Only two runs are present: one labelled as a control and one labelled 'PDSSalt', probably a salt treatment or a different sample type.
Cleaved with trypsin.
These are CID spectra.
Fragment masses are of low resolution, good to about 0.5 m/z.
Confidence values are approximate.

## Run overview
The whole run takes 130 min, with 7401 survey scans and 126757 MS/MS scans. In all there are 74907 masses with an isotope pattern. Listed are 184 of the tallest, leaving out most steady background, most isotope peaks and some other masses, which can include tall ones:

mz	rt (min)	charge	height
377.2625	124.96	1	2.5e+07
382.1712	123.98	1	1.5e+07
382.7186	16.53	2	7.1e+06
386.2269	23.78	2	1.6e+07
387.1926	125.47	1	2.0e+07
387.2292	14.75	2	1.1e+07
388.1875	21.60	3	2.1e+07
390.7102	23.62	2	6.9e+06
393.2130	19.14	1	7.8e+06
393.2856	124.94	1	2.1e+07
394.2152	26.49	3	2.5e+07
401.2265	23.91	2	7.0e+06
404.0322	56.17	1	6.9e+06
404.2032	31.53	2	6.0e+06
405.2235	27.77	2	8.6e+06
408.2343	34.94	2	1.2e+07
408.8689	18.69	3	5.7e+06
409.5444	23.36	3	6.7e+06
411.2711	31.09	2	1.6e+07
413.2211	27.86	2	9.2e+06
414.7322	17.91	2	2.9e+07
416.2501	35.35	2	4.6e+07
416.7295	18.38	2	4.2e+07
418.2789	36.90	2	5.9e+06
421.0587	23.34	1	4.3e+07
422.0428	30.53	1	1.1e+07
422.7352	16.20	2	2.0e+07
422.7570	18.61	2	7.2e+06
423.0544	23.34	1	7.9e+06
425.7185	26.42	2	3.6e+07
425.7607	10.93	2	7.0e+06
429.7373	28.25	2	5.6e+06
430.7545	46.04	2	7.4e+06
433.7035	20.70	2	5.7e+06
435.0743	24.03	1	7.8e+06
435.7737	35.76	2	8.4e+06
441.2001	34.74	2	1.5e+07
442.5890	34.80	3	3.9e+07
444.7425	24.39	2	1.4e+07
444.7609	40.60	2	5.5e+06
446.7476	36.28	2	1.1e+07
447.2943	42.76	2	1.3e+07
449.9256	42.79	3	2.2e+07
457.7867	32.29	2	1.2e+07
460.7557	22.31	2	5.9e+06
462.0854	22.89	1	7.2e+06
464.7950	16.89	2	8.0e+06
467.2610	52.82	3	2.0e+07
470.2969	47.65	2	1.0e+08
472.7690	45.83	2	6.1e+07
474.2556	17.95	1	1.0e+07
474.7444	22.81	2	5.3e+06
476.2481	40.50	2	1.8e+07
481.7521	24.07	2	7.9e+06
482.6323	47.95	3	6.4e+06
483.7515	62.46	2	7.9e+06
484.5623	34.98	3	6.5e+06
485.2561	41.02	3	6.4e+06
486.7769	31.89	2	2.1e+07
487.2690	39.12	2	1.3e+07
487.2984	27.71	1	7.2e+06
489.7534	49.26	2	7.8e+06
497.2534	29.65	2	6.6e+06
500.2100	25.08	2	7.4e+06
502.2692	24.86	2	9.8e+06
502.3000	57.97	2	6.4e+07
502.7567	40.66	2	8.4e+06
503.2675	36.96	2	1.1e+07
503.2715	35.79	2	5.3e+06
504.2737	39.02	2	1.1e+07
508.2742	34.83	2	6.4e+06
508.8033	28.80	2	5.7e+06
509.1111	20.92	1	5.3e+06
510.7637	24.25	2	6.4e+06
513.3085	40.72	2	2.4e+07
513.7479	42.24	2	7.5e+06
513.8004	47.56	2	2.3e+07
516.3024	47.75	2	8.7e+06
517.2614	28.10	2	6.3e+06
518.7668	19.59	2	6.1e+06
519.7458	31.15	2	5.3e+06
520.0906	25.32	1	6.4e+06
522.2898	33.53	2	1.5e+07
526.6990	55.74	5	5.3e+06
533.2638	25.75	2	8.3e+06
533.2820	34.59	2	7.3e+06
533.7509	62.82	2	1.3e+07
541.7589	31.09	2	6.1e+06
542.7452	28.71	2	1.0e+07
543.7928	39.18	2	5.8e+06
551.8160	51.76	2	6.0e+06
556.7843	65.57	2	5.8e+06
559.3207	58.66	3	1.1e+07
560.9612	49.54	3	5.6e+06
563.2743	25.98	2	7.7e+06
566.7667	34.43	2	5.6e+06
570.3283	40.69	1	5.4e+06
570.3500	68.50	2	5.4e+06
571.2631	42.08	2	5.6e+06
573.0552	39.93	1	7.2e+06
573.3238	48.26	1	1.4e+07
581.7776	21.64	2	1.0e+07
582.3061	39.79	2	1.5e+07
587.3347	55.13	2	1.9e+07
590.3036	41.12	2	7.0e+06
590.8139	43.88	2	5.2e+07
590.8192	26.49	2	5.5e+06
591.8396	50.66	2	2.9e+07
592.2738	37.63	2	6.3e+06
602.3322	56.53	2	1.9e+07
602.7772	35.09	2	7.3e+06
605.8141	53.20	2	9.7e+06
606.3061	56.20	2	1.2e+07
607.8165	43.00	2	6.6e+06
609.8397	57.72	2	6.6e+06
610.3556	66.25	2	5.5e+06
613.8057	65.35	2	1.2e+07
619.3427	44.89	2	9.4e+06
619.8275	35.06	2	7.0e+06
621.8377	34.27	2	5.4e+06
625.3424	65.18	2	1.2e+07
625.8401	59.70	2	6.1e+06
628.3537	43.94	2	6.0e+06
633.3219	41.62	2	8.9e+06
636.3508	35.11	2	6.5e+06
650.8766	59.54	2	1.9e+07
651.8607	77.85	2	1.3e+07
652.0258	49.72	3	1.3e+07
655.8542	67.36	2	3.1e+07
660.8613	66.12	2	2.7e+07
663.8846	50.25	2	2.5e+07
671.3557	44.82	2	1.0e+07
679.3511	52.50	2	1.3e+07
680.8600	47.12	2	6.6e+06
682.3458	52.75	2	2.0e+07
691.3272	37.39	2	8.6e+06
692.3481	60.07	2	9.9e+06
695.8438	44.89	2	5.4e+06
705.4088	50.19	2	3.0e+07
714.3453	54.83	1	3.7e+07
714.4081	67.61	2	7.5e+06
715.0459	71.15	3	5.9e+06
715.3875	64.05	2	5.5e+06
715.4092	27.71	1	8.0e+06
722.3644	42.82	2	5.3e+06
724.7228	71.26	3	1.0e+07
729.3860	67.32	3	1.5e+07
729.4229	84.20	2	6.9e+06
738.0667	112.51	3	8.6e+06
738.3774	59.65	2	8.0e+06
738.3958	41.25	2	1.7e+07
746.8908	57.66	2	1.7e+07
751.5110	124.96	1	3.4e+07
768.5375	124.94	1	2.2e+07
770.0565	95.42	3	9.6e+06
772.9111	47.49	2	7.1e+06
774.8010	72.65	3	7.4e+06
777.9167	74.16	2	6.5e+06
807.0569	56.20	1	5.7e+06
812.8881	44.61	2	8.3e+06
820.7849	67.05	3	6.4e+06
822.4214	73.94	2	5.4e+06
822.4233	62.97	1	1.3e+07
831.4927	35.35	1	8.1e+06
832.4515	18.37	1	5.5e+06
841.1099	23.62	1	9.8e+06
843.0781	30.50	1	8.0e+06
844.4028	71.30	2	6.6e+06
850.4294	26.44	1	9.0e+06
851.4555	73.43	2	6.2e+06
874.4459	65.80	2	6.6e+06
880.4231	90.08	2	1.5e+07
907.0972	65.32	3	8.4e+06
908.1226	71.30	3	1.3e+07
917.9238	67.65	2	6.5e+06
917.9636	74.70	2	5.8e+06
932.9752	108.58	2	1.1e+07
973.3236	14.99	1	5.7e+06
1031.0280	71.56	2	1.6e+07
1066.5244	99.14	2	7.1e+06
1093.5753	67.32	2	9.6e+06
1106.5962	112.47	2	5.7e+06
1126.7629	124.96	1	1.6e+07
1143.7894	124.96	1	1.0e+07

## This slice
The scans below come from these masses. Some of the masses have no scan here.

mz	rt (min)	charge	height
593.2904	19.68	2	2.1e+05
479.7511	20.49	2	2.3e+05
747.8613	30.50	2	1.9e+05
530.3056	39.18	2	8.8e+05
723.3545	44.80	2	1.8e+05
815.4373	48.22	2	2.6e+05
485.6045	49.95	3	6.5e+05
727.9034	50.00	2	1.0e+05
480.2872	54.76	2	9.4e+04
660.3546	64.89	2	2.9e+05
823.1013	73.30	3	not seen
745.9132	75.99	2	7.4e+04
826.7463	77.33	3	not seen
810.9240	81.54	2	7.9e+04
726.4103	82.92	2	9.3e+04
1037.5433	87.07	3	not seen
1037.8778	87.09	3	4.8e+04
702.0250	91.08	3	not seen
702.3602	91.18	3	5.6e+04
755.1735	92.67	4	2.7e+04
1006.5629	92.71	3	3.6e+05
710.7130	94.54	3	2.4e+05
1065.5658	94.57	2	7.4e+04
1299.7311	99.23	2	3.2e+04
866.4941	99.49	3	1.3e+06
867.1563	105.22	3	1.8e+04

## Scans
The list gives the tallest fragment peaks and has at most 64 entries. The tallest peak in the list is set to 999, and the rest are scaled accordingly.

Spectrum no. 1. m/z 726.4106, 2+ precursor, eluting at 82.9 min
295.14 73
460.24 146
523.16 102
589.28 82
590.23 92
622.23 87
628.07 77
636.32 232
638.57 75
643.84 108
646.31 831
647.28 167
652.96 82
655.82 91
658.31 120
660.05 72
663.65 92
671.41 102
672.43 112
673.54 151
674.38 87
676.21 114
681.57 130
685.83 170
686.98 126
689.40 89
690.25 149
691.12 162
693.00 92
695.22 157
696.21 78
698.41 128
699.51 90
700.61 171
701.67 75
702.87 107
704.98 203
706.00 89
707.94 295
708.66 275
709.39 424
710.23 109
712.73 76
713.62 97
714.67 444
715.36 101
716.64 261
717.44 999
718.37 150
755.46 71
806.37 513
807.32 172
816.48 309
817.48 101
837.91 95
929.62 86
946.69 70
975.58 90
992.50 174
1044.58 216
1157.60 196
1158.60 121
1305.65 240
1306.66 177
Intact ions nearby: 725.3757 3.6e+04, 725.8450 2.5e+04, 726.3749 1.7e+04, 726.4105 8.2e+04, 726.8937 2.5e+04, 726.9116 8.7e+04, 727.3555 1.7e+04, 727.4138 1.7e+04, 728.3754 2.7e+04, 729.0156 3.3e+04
Peak labels:
y4: 460.24
y5: 589.28
y6: 646.31
y8: 816.48
y9: 929.62
y10: 1044.58
y11: 1157.60
y12^2: 652.96
b2: 295.14
b4: 523.16
b5: 636.32
b7: 806.37
b9: 992.50
b12: 1305.65
y6+i: 647.28
b7+i: 807.32
y8+i: 817.48
y11+i: 1158.60
b12+i: 1306.66
Proposed peptide: FFIDLVAGESLIK (very high)

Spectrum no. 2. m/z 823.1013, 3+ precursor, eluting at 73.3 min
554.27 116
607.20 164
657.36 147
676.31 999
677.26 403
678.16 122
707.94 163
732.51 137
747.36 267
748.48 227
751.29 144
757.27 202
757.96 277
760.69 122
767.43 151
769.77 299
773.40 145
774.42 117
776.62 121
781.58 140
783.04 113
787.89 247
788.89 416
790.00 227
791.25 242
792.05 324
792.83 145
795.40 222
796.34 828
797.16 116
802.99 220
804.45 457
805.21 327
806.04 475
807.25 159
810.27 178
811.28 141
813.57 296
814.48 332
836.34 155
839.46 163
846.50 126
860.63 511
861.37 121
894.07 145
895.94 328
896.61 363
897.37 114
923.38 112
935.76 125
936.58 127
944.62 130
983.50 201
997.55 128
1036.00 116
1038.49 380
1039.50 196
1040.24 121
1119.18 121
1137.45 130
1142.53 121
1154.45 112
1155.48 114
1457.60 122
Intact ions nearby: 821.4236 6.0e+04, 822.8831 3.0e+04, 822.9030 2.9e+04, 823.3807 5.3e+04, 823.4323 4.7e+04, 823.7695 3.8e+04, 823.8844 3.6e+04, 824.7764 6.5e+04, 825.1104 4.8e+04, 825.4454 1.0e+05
Peak labels:
y6: 676.31
y7: 747.36
y16^2: 814.48
b5: 554.27
b8: 839.46
b9: 936.58
b14^2: 732.51
b17^2: 860.63
b18^2: 895.94
b19^2: 944.62
y6+i: 677.26
Proposed peptide: VNQIVVDAPAEILTNAAAPPDGYK as its M+1 isotope (low)

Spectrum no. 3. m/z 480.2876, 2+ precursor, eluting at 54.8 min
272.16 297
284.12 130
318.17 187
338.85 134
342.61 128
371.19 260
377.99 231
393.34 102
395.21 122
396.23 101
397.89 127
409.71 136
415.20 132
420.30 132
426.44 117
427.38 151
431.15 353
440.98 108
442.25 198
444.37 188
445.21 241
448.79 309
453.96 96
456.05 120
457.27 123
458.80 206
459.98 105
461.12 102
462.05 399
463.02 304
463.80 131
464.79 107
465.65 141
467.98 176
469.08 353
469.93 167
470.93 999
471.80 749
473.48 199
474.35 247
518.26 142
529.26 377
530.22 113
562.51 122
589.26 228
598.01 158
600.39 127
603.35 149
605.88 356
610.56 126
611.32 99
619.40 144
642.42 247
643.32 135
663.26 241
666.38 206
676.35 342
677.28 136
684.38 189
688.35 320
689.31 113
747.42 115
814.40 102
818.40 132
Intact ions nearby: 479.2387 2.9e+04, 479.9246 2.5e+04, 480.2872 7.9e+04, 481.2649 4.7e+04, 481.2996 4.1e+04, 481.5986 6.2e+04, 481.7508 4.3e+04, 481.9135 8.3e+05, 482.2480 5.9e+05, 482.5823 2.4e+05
Peak labels:
y2: 272.16
y3: 371.19
y4: 442.25
y5: 529.26
y6: 642.42
b3: 318.17
b4: 431.15
b5: 518.26
b6: 589.26
b7: 688.35
parent-18^2: 470.93
y5+i: 530.22
y6+i: 643.32
b7+i: 689.31
Proposed peptide: GFLLSAVPR (moderate)

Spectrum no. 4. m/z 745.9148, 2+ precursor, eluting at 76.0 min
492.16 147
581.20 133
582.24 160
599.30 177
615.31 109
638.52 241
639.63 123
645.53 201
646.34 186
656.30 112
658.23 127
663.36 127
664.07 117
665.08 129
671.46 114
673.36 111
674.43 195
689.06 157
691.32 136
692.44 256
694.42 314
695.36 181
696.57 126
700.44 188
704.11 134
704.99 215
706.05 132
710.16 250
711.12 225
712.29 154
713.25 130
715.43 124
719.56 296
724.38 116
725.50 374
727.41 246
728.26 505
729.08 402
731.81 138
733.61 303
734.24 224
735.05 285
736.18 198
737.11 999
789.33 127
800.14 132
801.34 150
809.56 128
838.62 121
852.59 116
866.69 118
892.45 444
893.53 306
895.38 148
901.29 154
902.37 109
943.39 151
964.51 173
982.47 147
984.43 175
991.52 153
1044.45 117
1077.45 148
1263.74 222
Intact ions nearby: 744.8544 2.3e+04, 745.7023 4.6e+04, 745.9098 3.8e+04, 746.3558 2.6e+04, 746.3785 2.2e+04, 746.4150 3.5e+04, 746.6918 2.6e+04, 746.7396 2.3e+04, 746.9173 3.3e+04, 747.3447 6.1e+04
Peak labels:
y6: 674.43
y8: 892.45
y9: 991.52
y12: 1263.74
b6: 599.30
b6-18: 581.20
b6-17: 582.24
b10-17: 984.43
parent-18^2: 737.11
y8+i: 893.53
Proposed peptide: LNTGNVFAALETLK (high)

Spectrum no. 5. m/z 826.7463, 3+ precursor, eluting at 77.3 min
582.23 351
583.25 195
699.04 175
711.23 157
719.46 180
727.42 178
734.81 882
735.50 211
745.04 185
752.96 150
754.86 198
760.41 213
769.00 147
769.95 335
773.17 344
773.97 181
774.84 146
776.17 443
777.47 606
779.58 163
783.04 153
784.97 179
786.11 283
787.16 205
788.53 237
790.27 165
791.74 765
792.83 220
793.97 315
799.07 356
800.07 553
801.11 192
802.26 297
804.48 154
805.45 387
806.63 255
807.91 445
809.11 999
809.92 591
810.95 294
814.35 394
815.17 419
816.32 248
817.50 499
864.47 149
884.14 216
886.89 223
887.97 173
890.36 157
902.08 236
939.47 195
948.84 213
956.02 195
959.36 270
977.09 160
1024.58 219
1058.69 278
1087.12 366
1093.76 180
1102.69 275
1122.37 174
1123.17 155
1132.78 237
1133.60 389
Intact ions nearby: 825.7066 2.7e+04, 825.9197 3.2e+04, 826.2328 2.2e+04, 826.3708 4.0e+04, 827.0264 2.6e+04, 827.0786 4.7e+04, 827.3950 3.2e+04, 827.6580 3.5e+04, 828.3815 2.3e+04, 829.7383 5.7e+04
Peak labels:
y6: 582.23
y7: 711.23
y9: 939.47
y16^2: 754.86
y23^2: 1102.69
b14^2: 699.04
b15^2: 734.81
b16^2: 769.95
b18^2: 884.14
b20^2: 977.09
b21^2: 1058.69
b22^2: 1087.12
Proposed peptide: IC(cam)PIVGTDIGAEVAAAEVEGYGASK as its M+1 isotope (high)

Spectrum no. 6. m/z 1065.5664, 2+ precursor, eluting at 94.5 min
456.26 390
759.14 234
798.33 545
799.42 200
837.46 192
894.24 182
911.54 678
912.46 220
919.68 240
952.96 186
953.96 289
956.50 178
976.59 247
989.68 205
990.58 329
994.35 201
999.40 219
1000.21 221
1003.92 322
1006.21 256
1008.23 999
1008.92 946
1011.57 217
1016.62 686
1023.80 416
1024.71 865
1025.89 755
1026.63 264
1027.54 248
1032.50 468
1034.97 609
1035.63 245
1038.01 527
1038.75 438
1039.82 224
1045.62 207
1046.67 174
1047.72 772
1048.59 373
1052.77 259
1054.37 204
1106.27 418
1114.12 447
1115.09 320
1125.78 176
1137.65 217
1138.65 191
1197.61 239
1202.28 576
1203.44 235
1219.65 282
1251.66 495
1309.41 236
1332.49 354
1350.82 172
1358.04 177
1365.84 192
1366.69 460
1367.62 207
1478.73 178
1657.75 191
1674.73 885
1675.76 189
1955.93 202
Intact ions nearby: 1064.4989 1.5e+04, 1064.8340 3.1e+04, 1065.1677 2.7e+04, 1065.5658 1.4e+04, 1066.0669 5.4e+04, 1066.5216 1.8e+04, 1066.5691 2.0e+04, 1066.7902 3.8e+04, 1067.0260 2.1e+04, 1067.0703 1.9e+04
Peak labels:
y4: 456.26
y7: 798.33
y8: 911.54
y9: 1024.71
y10: 1137.65
y11: 1251.66
y12: 1350.82
y13: 1478.73
y17^2: 1008.92
b9: 1106.27
b10: 1219.65
b11: 1332.49
b14: 1674.73
b17: 1955.93
b14-17: 1657.75
y7+i: 799.42
y8+i: 912.46
y10+i: 1138.65
b14+i: 1675.76
Proposed peptide: IDEMYQVNLILDNLPAIR (very high)

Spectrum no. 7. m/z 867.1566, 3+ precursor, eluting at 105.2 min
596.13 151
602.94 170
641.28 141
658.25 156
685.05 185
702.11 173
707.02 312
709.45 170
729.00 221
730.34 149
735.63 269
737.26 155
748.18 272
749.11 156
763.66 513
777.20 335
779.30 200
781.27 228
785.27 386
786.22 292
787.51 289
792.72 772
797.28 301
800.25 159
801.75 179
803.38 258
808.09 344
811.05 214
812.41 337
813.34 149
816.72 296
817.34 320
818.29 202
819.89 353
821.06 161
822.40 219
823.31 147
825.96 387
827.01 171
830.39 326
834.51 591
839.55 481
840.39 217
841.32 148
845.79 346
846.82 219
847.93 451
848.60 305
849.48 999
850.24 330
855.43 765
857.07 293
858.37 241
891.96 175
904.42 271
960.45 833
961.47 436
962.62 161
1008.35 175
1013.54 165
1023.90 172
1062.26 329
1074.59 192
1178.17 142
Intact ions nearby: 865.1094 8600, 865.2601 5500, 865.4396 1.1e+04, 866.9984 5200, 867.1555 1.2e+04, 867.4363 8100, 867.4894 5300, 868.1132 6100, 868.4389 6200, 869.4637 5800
Peak labels: no assignments
Proposed peptide: unknown

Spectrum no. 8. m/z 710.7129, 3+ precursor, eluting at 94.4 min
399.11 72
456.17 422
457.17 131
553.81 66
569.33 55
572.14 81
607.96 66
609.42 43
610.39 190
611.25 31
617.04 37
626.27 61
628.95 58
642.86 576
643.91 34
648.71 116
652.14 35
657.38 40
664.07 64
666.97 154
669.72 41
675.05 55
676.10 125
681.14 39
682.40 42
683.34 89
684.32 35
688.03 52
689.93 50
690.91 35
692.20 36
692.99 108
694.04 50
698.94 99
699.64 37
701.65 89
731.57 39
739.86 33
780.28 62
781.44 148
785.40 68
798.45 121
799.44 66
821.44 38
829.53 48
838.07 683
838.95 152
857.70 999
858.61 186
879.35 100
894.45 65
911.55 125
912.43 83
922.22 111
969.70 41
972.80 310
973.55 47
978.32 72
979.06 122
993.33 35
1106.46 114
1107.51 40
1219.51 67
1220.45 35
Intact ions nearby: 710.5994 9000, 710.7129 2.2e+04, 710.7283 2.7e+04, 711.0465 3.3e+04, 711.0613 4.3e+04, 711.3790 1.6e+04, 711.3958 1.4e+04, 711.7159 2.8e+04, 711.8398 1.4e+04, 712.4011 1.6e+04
Same neutral mass as scan 6, in a different charge state and at about the same time. Recurring here: that scan's b9, b10, y4, y7 and y8.
Peak labels:
y4: 456.17
y6: 683.34
y7: 798.45
y8: 911.55
y11^2: 626.27
y12^2: 676.10
y13^2: 739.86
y14^2: 821.44
b5: 652.14
b6: 780.28
b7: 879.35
b8: 993.33
b9: 1106.46
b9^2: 553.81
b10: 1219.51
b10^2: 610.39
b13^2: 781.44
b14^2: 838.07
b16^2: 922.22
y8-17: 894.45
b11^2 or y12-18^2: 666.97
y4+i: 457.17
y6+i: 684.32
y7+i: 799.44
y8+i: 912.43
b9+i: 1107.51
b10+i: 1220.45
Proposed peptide: IDEMYQVNLILDNLPAIR (very high)

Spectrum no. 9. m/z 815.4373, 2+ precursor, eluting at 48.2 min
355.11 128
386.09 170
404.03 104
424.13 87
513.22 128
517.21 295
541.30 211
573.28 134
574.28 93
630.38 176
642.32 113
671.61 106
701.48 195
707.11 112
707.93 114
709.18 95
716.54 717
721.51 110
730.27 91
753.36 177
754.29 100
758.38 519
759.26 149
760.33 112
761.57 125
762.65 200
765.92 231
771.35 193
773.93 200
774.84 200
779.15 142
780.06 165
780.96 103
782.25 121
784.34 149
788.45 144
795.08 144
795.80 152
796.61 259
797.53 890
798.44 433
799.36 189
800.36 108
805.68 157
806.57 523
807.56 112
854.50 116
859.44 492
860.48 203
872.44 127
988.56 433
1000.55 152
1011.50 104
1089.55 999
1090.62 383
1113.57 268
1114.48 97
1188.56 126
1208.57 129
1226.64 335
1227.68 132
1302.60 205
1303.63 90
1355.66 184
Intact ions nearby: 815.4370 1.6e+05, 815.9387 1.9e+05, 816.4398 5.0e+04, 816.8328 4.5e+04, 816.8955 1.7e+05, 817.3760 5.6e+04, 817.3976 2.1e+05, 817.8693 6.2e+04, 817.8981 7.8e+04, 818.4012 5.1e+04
Peak labels:
y4: 517.21
y5: 630.38
y6: 701.48
y7: 758.38
y8: 859.44
y9: 988.56
y10: 1089.55
y11: 1188.56
y13: 1302.60
y14^2: 716.54
y15^2: 765.92
b6: 541.30
b7: 642.32
b8: 771.35
b9: 872.44
b11: 1000.55
b12: 1113.57
b13: 1226.64
b14: 1355.66
b5-18: 424.13
b8-18: 753.36
b13-18: 1208.57
a6: 513.22
parent-18^2: 806.57
b8-18+i: 754.29
y7+i: 759.26
y8+i: 860.48
y10+i: 1090.62
b12+i: 1114.48
y13+i: 1303.63
Proposed peptide: VVEGGVTETGALLEQK (very high)

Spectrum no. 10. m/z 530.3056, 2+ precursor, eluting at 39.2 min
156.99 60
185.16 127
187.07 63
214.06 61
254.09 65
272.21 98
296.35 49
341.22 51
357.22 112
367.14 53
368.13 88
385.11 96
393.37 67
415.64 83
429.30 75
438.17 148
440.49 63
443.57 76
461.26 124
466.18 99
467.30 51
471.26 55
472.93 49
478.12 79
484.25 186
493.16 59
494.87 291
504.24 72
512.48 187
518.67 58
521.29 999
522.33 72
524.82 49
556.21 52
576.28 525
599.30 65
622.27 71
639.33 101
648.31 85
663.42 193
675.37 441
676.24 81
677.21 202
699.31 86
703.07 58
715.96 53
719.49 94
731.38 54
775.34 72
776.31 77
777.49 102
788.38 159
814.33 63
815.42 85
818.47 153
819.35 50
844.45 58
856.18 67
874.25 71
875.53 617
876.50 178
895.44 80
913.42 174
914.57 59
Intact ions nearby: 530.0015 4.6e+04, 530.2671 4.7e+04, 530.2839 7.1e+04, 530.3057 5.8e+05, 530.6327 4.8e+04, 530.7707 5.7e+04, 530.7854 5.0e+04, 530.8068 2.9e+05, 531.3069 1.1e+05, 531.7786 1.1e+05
Peak labels:
y4: 461.26
y5: 576.28
y6: 675.37
y7: 788.38
y8: 875.53
y8^2: 438.17
y9^2: 494.87
b2: 185.16
b3: 272.21
b4: 385.11
b5: 484.25
b6: 599.30
b8: 814.33
b9: 913.42
b3-18: 254.09
b4-18: 367.14
b9-18: 895.44
a4 or y3-17: 357.22
parent-18^2: 521.29
y6+i: 676.24
y8+i: 876.50
b9+i: 914.57
Proposed peptide: ALSLVDSQVK (very high)

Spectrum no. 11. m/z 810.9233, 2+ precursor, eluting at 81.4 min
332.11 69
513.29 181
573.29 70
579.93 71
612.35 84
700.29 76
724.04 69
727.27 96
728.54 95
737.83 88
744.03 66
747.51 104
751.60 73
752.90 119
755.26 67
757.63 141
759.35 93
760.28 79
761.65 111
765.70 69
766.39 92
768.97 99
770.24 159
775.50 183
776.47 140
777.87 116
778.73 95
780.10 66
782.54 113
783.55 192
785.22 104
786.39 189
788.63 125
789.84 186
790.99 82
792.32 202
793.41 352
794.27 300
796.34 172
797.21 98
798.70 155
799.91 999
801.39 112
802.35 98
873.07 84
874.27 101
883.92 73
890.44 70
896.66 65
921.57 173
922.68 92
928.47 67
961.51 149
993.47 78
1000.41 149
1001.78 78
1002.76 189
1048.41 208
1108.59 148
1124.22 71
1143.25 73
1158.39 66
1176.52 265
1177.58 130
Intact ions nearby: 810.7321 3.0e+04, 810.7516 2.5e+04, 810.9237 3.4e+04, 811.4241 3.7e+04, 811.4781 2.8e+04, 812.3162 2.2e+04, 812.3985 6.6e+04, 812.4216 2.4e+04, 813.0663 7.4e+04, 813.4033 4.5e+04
Peak labels:
y6: 727.27
y7: 874.27
y8: 961.51
y9: 1048.41
y10: 1176.52
b3: 332.11
b5: 573.29
b7: 747.51
y10-18: 1158.39
y10+i: 1177.58
Proposed peptide: FALIQSSFFSQFAK (high)

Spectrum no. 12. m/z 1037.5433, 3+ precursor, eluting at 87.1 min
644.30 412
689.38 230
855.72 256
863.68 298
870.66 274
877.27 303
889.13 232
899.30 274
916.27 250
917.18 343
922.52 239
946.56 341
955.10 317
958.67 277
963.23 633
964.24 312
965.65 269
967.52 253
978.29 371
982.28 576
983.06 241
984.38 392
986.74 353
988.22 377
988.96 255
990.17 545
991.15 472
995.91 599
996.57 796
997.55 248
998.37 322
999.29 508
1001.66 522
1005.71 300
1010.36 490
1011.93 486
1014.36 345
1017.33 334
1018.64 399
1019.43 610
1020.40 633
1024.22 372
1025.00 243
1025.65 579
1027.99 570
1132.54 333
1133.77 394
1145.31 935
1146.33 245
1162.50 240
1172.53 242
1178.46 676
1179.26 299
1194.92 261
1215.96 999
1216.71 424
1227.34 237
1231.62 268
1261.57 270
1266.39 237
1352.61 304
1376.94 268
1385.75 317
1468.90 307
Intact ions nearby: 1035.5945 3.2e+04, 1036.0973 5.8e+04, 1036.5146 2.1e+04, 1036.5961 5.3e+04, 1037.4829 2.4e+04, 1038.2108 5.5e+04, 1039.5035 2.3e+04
Peak labels:
y6: 644.30
y8: 870.66
y9: 967.52
y13: 1352.61
y16^2: 863.68
y19^2: 990.17
y22^2: 1172.53
b9: 1018.64
b10: 1132.54
b13: 1385.75
b26^2: 1376.94
b28^2: 1468.90
Proposed peptide: LDVVELVIHNPGVEEDPAC(cam)GPLIDAVAIR (high)

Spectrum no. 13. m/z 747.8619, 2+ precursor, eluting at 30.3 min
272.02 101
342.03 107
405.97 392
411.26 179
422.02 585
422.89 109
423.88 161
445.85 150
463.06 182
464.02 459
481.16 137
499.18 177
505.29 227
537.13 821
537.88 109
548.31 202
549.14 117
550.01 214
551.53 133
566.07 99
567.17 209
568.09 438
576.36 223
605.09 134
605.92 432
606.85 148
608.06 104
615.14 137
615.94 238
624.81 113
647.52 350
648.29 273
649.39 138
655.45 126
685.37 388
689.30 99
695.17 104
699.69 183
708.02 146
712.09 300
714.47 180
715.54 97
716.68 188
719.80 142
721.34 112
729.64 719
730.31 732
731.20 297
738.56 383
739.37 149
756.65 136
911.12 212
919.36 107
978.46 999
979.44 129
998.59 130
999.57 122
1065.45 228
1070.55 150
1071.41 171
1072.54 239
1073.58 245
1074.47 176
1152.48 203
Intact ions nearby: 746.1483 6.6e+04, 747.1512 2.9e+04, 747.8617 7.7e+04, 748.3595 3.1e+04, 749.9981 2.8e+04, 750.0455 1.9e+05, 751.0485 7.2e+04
Peak labels:
y4: 505.29
y5: 576.36
y6: 647.52
y9: 978.46
y10: 1065.45
y11: 1152.48
b3: 272.02
b10: 919.36
b6-18: 499.18
parent-18^2: 738.56
y9+i: 979.44
Proposed peptide: TVAASSPYAAAQDSR (very high)

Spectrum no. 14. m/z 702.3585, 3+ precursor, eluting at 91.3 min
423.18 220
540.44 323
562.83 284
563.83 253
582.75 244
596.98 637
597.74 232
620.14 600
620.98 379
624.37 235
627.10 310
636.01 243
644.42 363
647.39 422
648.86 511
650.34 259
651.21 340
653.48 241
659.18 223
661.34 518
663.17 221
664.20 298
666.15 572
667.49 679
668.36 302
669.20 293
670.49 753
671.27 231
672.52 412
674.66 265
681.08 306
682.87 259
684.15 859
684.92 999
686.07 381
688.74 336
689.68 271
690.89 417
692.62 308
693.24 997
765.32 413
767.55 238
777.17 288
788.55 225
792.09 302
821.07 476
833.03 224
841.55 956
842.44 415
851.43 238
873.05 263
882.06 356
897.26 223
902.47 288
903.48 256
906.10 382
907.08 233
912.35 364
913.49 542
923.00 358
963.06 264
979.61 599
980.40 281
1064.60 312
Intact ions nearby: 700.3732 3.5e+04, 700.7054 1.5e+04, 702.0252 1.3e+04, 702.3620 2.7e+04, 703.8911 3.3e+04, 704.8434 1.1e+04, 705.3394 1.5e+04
Peak labels:
y3: 423.18
y5: 651.21
y6: 765.32
y7: 912.35
y11^2: 684.15
y13^2: 777.17
b7: 851.43
b9^2: 540.44
b10^2: 596.98
b11^2: 670.49
b13^2: 792.09
b14^2: 841.55
b15^2: 906.10
b16^2: 979.61
Proposed peptide: KPYYADLLDLFNEVEFK as its M+1 isotope (very high)

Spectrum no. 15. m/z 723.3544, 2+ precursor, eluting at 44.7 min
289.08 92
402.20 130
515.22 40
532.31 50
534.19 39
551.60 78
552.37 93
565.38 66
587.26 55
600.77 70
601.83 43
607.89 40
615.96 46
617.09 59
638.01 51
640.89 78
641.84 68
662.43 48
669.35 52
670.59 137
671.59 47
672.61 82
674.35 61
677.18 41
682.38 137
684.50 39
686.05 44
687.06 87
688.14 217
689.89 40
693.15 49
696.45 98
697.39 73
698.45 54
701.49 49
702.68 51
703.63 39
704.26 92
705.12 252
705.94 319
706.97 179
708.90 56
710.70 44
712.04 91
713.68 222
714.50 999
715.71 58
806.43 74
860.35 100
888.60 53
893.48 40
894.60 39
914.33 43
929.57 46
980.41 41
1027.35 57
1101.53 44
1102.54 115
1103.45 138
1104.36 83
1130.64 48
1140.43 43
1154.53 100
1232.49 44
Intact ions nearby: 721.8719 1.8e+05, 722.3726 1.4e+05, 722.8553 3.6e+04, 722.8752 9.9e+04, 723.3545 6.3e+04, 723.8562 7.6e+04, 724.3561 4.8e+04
Peak labels:
y3: 289.08
y4: 402.20
y5: 515.22
y6: 662.43
y8: 806.43
y9: 893.48
y10: 980.41
y12: 1154.53
b9-17: 914.33
b10-17: 1027.35
b11-17: 1140.43
parent-18^2: 714.50
Proposed peptide: QYSSSSSGFIIGGR (very high)

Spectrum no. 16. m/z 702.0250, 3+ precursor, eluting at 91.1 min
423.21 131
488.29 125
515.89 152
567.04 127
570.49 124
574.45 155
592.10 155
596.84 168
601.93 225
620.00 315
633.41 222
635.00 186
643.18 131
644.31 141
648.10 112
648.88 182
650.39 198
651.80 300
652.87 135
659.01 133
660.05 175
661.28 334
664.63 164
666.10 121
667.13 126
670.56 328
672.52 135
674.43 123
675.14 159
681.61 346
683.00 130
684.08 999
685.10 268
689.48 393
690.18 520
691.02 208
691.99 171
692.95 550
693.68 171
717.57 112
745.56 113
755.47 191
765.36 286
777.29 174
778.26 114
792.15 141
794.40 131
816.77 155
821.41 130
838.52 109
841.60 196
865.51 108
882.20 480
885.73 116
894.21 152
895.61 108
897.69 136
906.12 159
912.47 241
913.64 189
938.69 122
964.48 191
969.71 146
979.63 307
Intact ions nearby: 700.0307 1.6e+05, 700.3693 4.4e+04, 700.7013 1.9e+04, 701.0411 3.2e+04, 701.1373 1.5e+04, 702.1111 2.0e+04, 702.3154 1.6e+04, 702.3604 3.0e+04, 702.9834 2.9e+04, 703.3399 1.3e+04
Peak labels:
y3: 423.21
y6: 765.36
y7: 912.47
y11^2: 684.08
b8: 964.48
b10^2: 596.84
b11^2: 670.56
b13^2: 792.15
b14^2: 841.60
b15^2: 906.12
b16^2: 979.63
Proposed peptide: KPYYADLLDLFNEVEFK (very high)

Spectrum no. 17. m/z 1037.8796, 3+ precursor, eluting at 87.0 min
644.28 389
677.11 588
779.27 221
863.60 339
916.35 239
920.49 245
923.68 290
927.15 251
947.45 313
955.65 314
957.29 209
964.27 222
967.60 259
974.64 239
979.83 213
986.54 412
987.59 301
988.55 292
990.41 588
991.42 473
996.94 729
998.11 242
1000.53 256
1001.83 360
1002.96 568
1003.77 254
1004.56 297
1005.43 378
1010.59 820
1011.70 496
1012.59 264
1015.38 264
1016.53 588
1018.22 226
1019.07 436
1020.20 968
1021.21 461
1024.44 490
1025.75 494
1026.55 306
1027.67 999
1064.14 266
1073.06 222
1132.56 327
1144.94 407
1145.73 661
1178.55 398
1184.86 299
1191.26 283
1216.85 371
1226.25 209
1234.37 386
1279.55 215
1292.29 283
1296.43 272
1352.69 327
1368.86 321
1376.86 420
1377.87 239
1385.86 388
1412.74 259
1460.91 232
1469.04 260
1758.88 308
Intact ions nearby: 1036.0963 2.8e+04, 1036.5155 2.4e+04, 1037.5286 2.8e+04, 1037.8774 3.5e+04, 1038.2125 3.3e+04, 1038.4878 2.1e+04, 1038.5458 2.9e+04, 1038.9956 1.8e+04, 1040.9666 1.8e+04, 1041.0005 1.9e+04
Peak labels:
y6: 644.28
y9: 967.60
y10: 1024.44
y11: 1184.86
y13: 1352.69
y13^2: 677.11
y16^2: 863.60
y19^2: 990.41
b10: 1132.56
b13: 1385.86
b16: 1758.88
b18^2: 964.27
b23^2: 1234.37
b26^2: 1376.86
b28^2: 1469.04
b9-18: 1000.53
Proposed peptide: LDVVELVIHNPGVEEDPAC(cam)GPLIDAVAIR as its M+1 isotope (high)

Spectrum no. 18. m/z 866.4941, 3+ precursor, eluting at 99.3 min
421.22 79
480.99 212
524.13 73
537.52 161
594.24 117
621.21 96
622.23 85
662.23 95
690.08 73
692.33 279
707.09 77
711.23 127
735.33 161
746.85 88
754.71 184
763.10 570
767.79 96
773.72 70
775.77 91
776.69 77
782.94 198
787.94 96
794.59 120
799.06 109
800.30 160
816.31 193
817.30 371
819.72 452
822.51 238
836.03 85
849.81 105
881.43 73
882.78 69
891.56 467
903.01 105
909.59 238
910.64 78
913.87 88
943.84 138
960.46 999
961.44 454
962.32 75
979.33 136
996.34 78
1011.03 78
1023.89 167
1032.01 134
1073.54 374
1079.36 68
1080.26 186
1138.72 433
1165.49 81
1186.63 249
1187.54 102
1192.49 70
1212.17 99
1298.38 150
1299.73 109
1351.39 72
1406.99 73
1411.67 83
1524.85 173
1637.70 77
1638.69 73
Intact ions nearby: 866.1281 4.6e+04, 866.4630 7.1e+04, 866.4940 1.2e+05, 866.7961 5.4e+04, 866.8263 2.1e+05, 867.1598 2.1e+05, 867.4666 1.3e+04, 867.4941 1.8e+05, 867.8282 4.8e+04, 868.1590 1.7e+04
Peak labels:
y5: 621.21
y6: 735.33
y8: 960.46
y8^2: 480.99
y9: 1073.54
y9^2: 537.52
y10: 1186.63
y11: 1299.73
y12^2: 707.09
y16^2: 891.56
y21^2: 1192.49
b7: 816.31
b13: 1411.67
b14: 1524.85
b14^2: 763.10
b15: 1637.70
b15^2: 819.72
y8+i: 961.44
y10+i: 1187.54
b15+i: 1638.69
Proposed peptide: NVFNDLLSPGQLLIIPQNYVVLK (moderate); NVFNDLISPGQLLIIPQNYVVLK (very low)
Mass alone cannot separate the I and L versions.

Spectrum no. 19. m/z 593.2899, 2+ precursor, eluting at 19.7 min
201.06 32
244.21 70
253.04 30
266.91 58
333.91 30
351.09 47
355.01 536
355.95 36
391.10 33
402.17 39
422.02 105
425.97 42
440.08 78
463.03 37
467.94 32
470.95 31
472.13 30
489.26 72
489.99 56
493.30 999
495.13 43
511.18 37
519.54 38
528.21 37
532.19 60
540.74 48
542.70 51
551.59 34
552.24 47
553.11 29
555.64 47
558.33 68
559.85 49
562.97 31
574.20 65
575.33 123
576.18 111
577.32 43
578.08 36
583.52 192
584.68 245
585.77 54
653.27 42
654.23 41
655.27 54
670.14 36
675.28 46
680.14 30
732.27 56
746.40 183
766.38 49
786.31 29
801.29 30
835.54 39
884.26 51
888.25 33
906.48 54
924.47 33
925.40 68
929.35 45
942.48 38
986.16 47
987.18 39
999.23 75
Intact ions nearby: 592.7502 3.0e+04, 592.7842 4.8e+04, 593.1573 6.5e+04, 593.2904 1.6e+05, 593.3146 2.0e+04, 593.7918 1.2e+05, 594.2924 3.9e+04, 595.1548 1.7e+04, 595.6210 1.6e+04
Peak labels:
y2: 244.21
y4: 402.17
y5: 489.26
y7: 675.28
y8: 746.40
y11^2: 493.30
b2: 201.06
b6: 511.18
b11: 942.48
b4-18: 351.09
b9-18: 766.38
b11-18: 924.47
Proposed peptide: EAPAAADASSAPK (very high)

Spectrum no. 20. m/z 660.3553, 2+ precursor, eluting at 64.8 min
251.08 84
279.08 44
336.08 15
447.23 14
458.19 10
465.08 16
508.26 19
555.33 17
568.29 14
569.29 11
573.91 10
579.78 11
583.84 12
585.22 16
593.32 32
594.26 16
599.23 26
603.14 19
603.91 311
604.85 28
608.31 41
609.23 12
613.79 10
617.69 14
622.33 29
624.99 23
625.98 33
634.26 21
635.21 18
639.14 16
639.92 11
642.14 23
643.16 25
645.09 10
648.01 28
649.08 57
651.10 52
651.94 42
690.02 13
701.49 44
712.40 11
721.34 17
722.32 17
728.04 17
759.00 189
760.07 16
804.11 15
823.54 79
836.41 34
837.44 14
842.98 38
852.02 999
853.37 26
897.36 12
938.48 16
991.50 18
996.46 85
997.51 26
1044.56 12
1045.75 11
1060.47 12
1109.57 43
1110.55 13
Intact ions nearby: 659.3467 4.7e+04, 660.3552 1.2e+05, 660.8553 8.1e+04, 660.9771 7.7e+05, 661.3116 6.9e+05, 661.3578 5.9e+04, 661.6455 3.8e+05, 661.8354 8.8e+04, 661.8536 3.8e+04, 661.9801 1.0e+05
Peak labels:
y5: 608.31
y7: 836.41
y8: 996.46
y9: 1109.57
y10^2: 603.91
b5: 599.23
y5+i: 609.23
y7+i: 837.44
y8+i: 997.51
y9+i: 1110.55
Proposed peptide: IPIC(cam)DISFNLK (very high)

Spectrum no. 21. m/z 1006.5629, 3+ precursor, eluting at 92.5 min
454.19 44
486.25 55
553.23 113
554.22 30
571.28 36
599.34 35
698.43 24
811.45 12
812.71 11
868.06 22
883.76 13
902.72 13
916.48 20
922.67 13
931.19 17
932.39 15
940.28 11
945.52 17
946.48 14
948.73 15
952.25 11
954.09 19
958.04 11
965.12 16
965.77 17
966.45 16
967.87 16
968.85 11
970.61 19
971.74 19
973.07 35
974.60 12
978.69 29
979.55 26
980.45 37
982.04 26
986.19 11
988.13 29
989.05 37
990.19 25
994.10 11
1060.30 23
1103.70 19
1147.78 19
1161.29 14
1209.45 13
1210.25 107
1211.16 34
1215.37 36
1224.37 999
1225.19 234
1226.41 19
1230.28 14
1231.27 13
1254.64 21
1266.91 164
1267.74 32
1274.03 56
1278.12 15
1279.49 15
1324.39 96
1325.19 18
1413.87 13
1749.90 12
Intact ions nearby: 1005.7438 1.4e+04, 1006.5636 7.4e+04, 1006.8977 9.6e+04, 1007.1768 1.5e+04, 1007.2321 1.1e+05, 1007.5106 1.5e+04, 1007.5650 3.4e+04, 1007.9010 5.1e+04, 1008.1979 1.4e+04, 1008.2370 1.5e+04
Peak labels:
y4: 486.25
y5: 599.34
y6: 698.43
y19^2: 1060.30
y23^2: 1224.37
y24^2: 1274.03
y25^2: 1324.39
b6: 571.28
b24^2: 1210.25
b25^2: 1266.91
y23-18^2: 1215.37
b5-18: 454.19
b6-18: 553.23
b11-18: 980.45
b6-18+i: 554.22
Proposed peptide: (ac)-AGTVTVPGSSVPSTPLLKDELDIVIPTIR (high)

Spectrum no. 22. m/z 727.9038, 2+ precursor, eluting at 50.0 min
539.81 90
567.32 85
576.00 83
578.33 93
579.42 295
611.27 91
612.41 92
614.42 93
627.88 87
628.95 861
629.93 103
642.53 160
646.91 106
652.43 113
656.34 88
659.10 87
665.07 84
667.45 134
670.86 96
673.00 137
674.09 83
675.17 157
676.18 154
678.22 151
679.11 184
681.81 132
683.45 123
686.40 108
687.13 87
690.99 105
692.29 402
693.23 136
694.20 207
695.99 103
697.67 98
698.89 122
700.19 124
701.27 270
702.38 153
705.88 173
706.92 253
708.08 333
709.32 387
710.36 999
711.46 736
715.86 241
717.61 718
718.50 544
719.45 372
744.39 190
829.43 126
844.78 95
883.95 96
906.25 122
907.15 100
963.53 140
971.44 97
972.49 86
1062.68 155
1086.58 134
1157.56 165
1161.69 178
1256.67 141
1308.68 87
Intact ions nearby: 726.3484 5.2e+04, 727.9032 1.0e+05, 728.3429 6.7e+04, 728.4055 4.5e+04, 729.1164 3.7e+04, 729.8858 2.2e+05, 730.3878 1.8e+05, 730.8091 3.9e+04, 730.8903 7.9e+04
Peak labels:
y6: 744.39
y8: 971.44
y9: 1086.58
y10: 1157.56
y10^2: 579.42
y11: 1256.67
y11^2: 628.95
b9: 963.53
b10: 1062.68
b11: 1161.69
b12: 1308.68
Proposed peptide: VVVADNIHDVVFK (very high)

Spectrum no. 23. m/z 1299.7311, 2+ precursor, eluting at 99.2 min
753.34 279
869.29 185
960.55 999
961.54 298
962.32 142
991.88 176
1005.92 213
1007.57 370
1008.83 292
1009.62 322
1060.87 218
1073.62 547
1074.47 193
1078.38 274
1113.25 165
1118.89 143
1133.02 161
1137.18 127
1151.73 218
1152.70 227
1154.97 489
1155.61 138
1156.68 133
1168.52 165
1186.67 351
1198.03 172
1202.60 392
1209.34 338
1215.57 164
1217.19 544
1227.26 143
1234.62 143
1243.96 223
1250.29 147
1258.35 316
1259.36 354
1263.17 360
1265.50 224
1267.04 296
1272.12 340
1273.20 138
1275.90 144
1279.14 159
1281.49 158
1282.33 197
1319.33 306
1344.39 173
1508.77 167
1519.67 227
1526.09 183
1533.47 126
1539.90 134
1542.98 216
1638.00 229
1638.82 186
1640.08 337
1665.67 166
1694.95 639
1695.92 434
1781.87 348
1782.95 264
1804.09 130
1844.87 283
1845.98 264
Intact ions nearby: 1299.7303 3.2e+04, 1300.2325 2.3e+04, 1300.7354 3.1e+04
Peak labels:
y8: 960.55
y9: 1073.62
y10: 1186.67
y15: 1694.95
y16: 1781.87
b11-18: 1168.52
b14-17: 1508.77
y8+i: 961.54
y9+i: 1074.47
y15+i: 1695.92
y16+i: 1782.95
Proposed peptide: NVFN(deam)DLLSPGQLLIIPQNYVVLK (very low); N(deam)VFNDLLSPGQLLIIPQNYVVLK (very low); NVFNDLLSPGQ(deam)LLIIPQNYVVLK (very low); N(deam)VFNDLISPGQLLIIPQNYVVLK (very low)

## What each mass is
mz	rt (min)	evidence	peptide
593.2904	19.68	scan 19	EAPAAADASSAPK
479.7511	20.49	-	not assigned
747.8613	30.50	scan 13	TVAASSPYAAAQDSR
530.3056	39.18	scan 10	ALSLVDSQVK
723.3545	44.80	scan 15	QYSSSSSGFIIGGR
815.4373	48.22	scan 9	VVEGGVTETGALLEQK
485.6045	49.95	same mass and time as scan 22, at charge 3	VVVADNIHDVVFK
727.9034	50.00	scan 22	VVVADNIHDVVFK
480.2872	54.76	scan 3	GFLLSAVPR (uncertain)
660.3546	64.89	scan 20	IPIC(cam)DISFNLK
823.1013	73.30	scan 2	VNQIVVDAPAEILTNAAAPPDGYK as its M+1 isotope (uncertain)
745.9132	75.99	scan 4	LNTGNVFAALETLK
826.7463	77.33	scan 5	IC(cam)PIVGTDIGAEVAAAEVEGYGASK as its M+1 isotope
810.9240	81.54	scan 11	FALIQSSFFSQFAK
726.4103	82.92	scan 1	FFIDLVAGESLIK
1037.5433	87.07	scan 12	LDVVELVIHNPGVEEDPAC(cam)GPLIDAVAIR
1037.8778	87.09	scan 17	LDVVELVIHNPGVEEDPAC(cam)GPLIDAVAIR as its M+1 isotope
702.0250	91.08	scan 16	KPYYADLLDLFNEVEFK
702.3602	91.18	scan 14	KPYYADLLDLFNEVEFK as its M+1 isotope
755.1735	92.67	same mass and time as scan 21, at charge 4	(ac)-AGTVTVPGSSVPSTPLLKDELDIVIPTIR
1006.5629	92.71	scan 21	(ac)-AGTVTVPGSSVPSTPLLKDELDIVIPTIR
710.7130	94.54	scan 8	IDEMYQVNLILDNLPAIR
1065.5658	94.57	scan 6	IDEMYQVNLILDNLPAIR
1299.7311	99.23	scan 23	NVFN(deam)DLLSPGQLLIIPQNYVVLK (only a guess)
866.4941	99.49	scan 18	NVFNDLLSPGQLLIIPQNYVVLK (I or L uncertain)
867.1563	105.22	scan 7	not assigned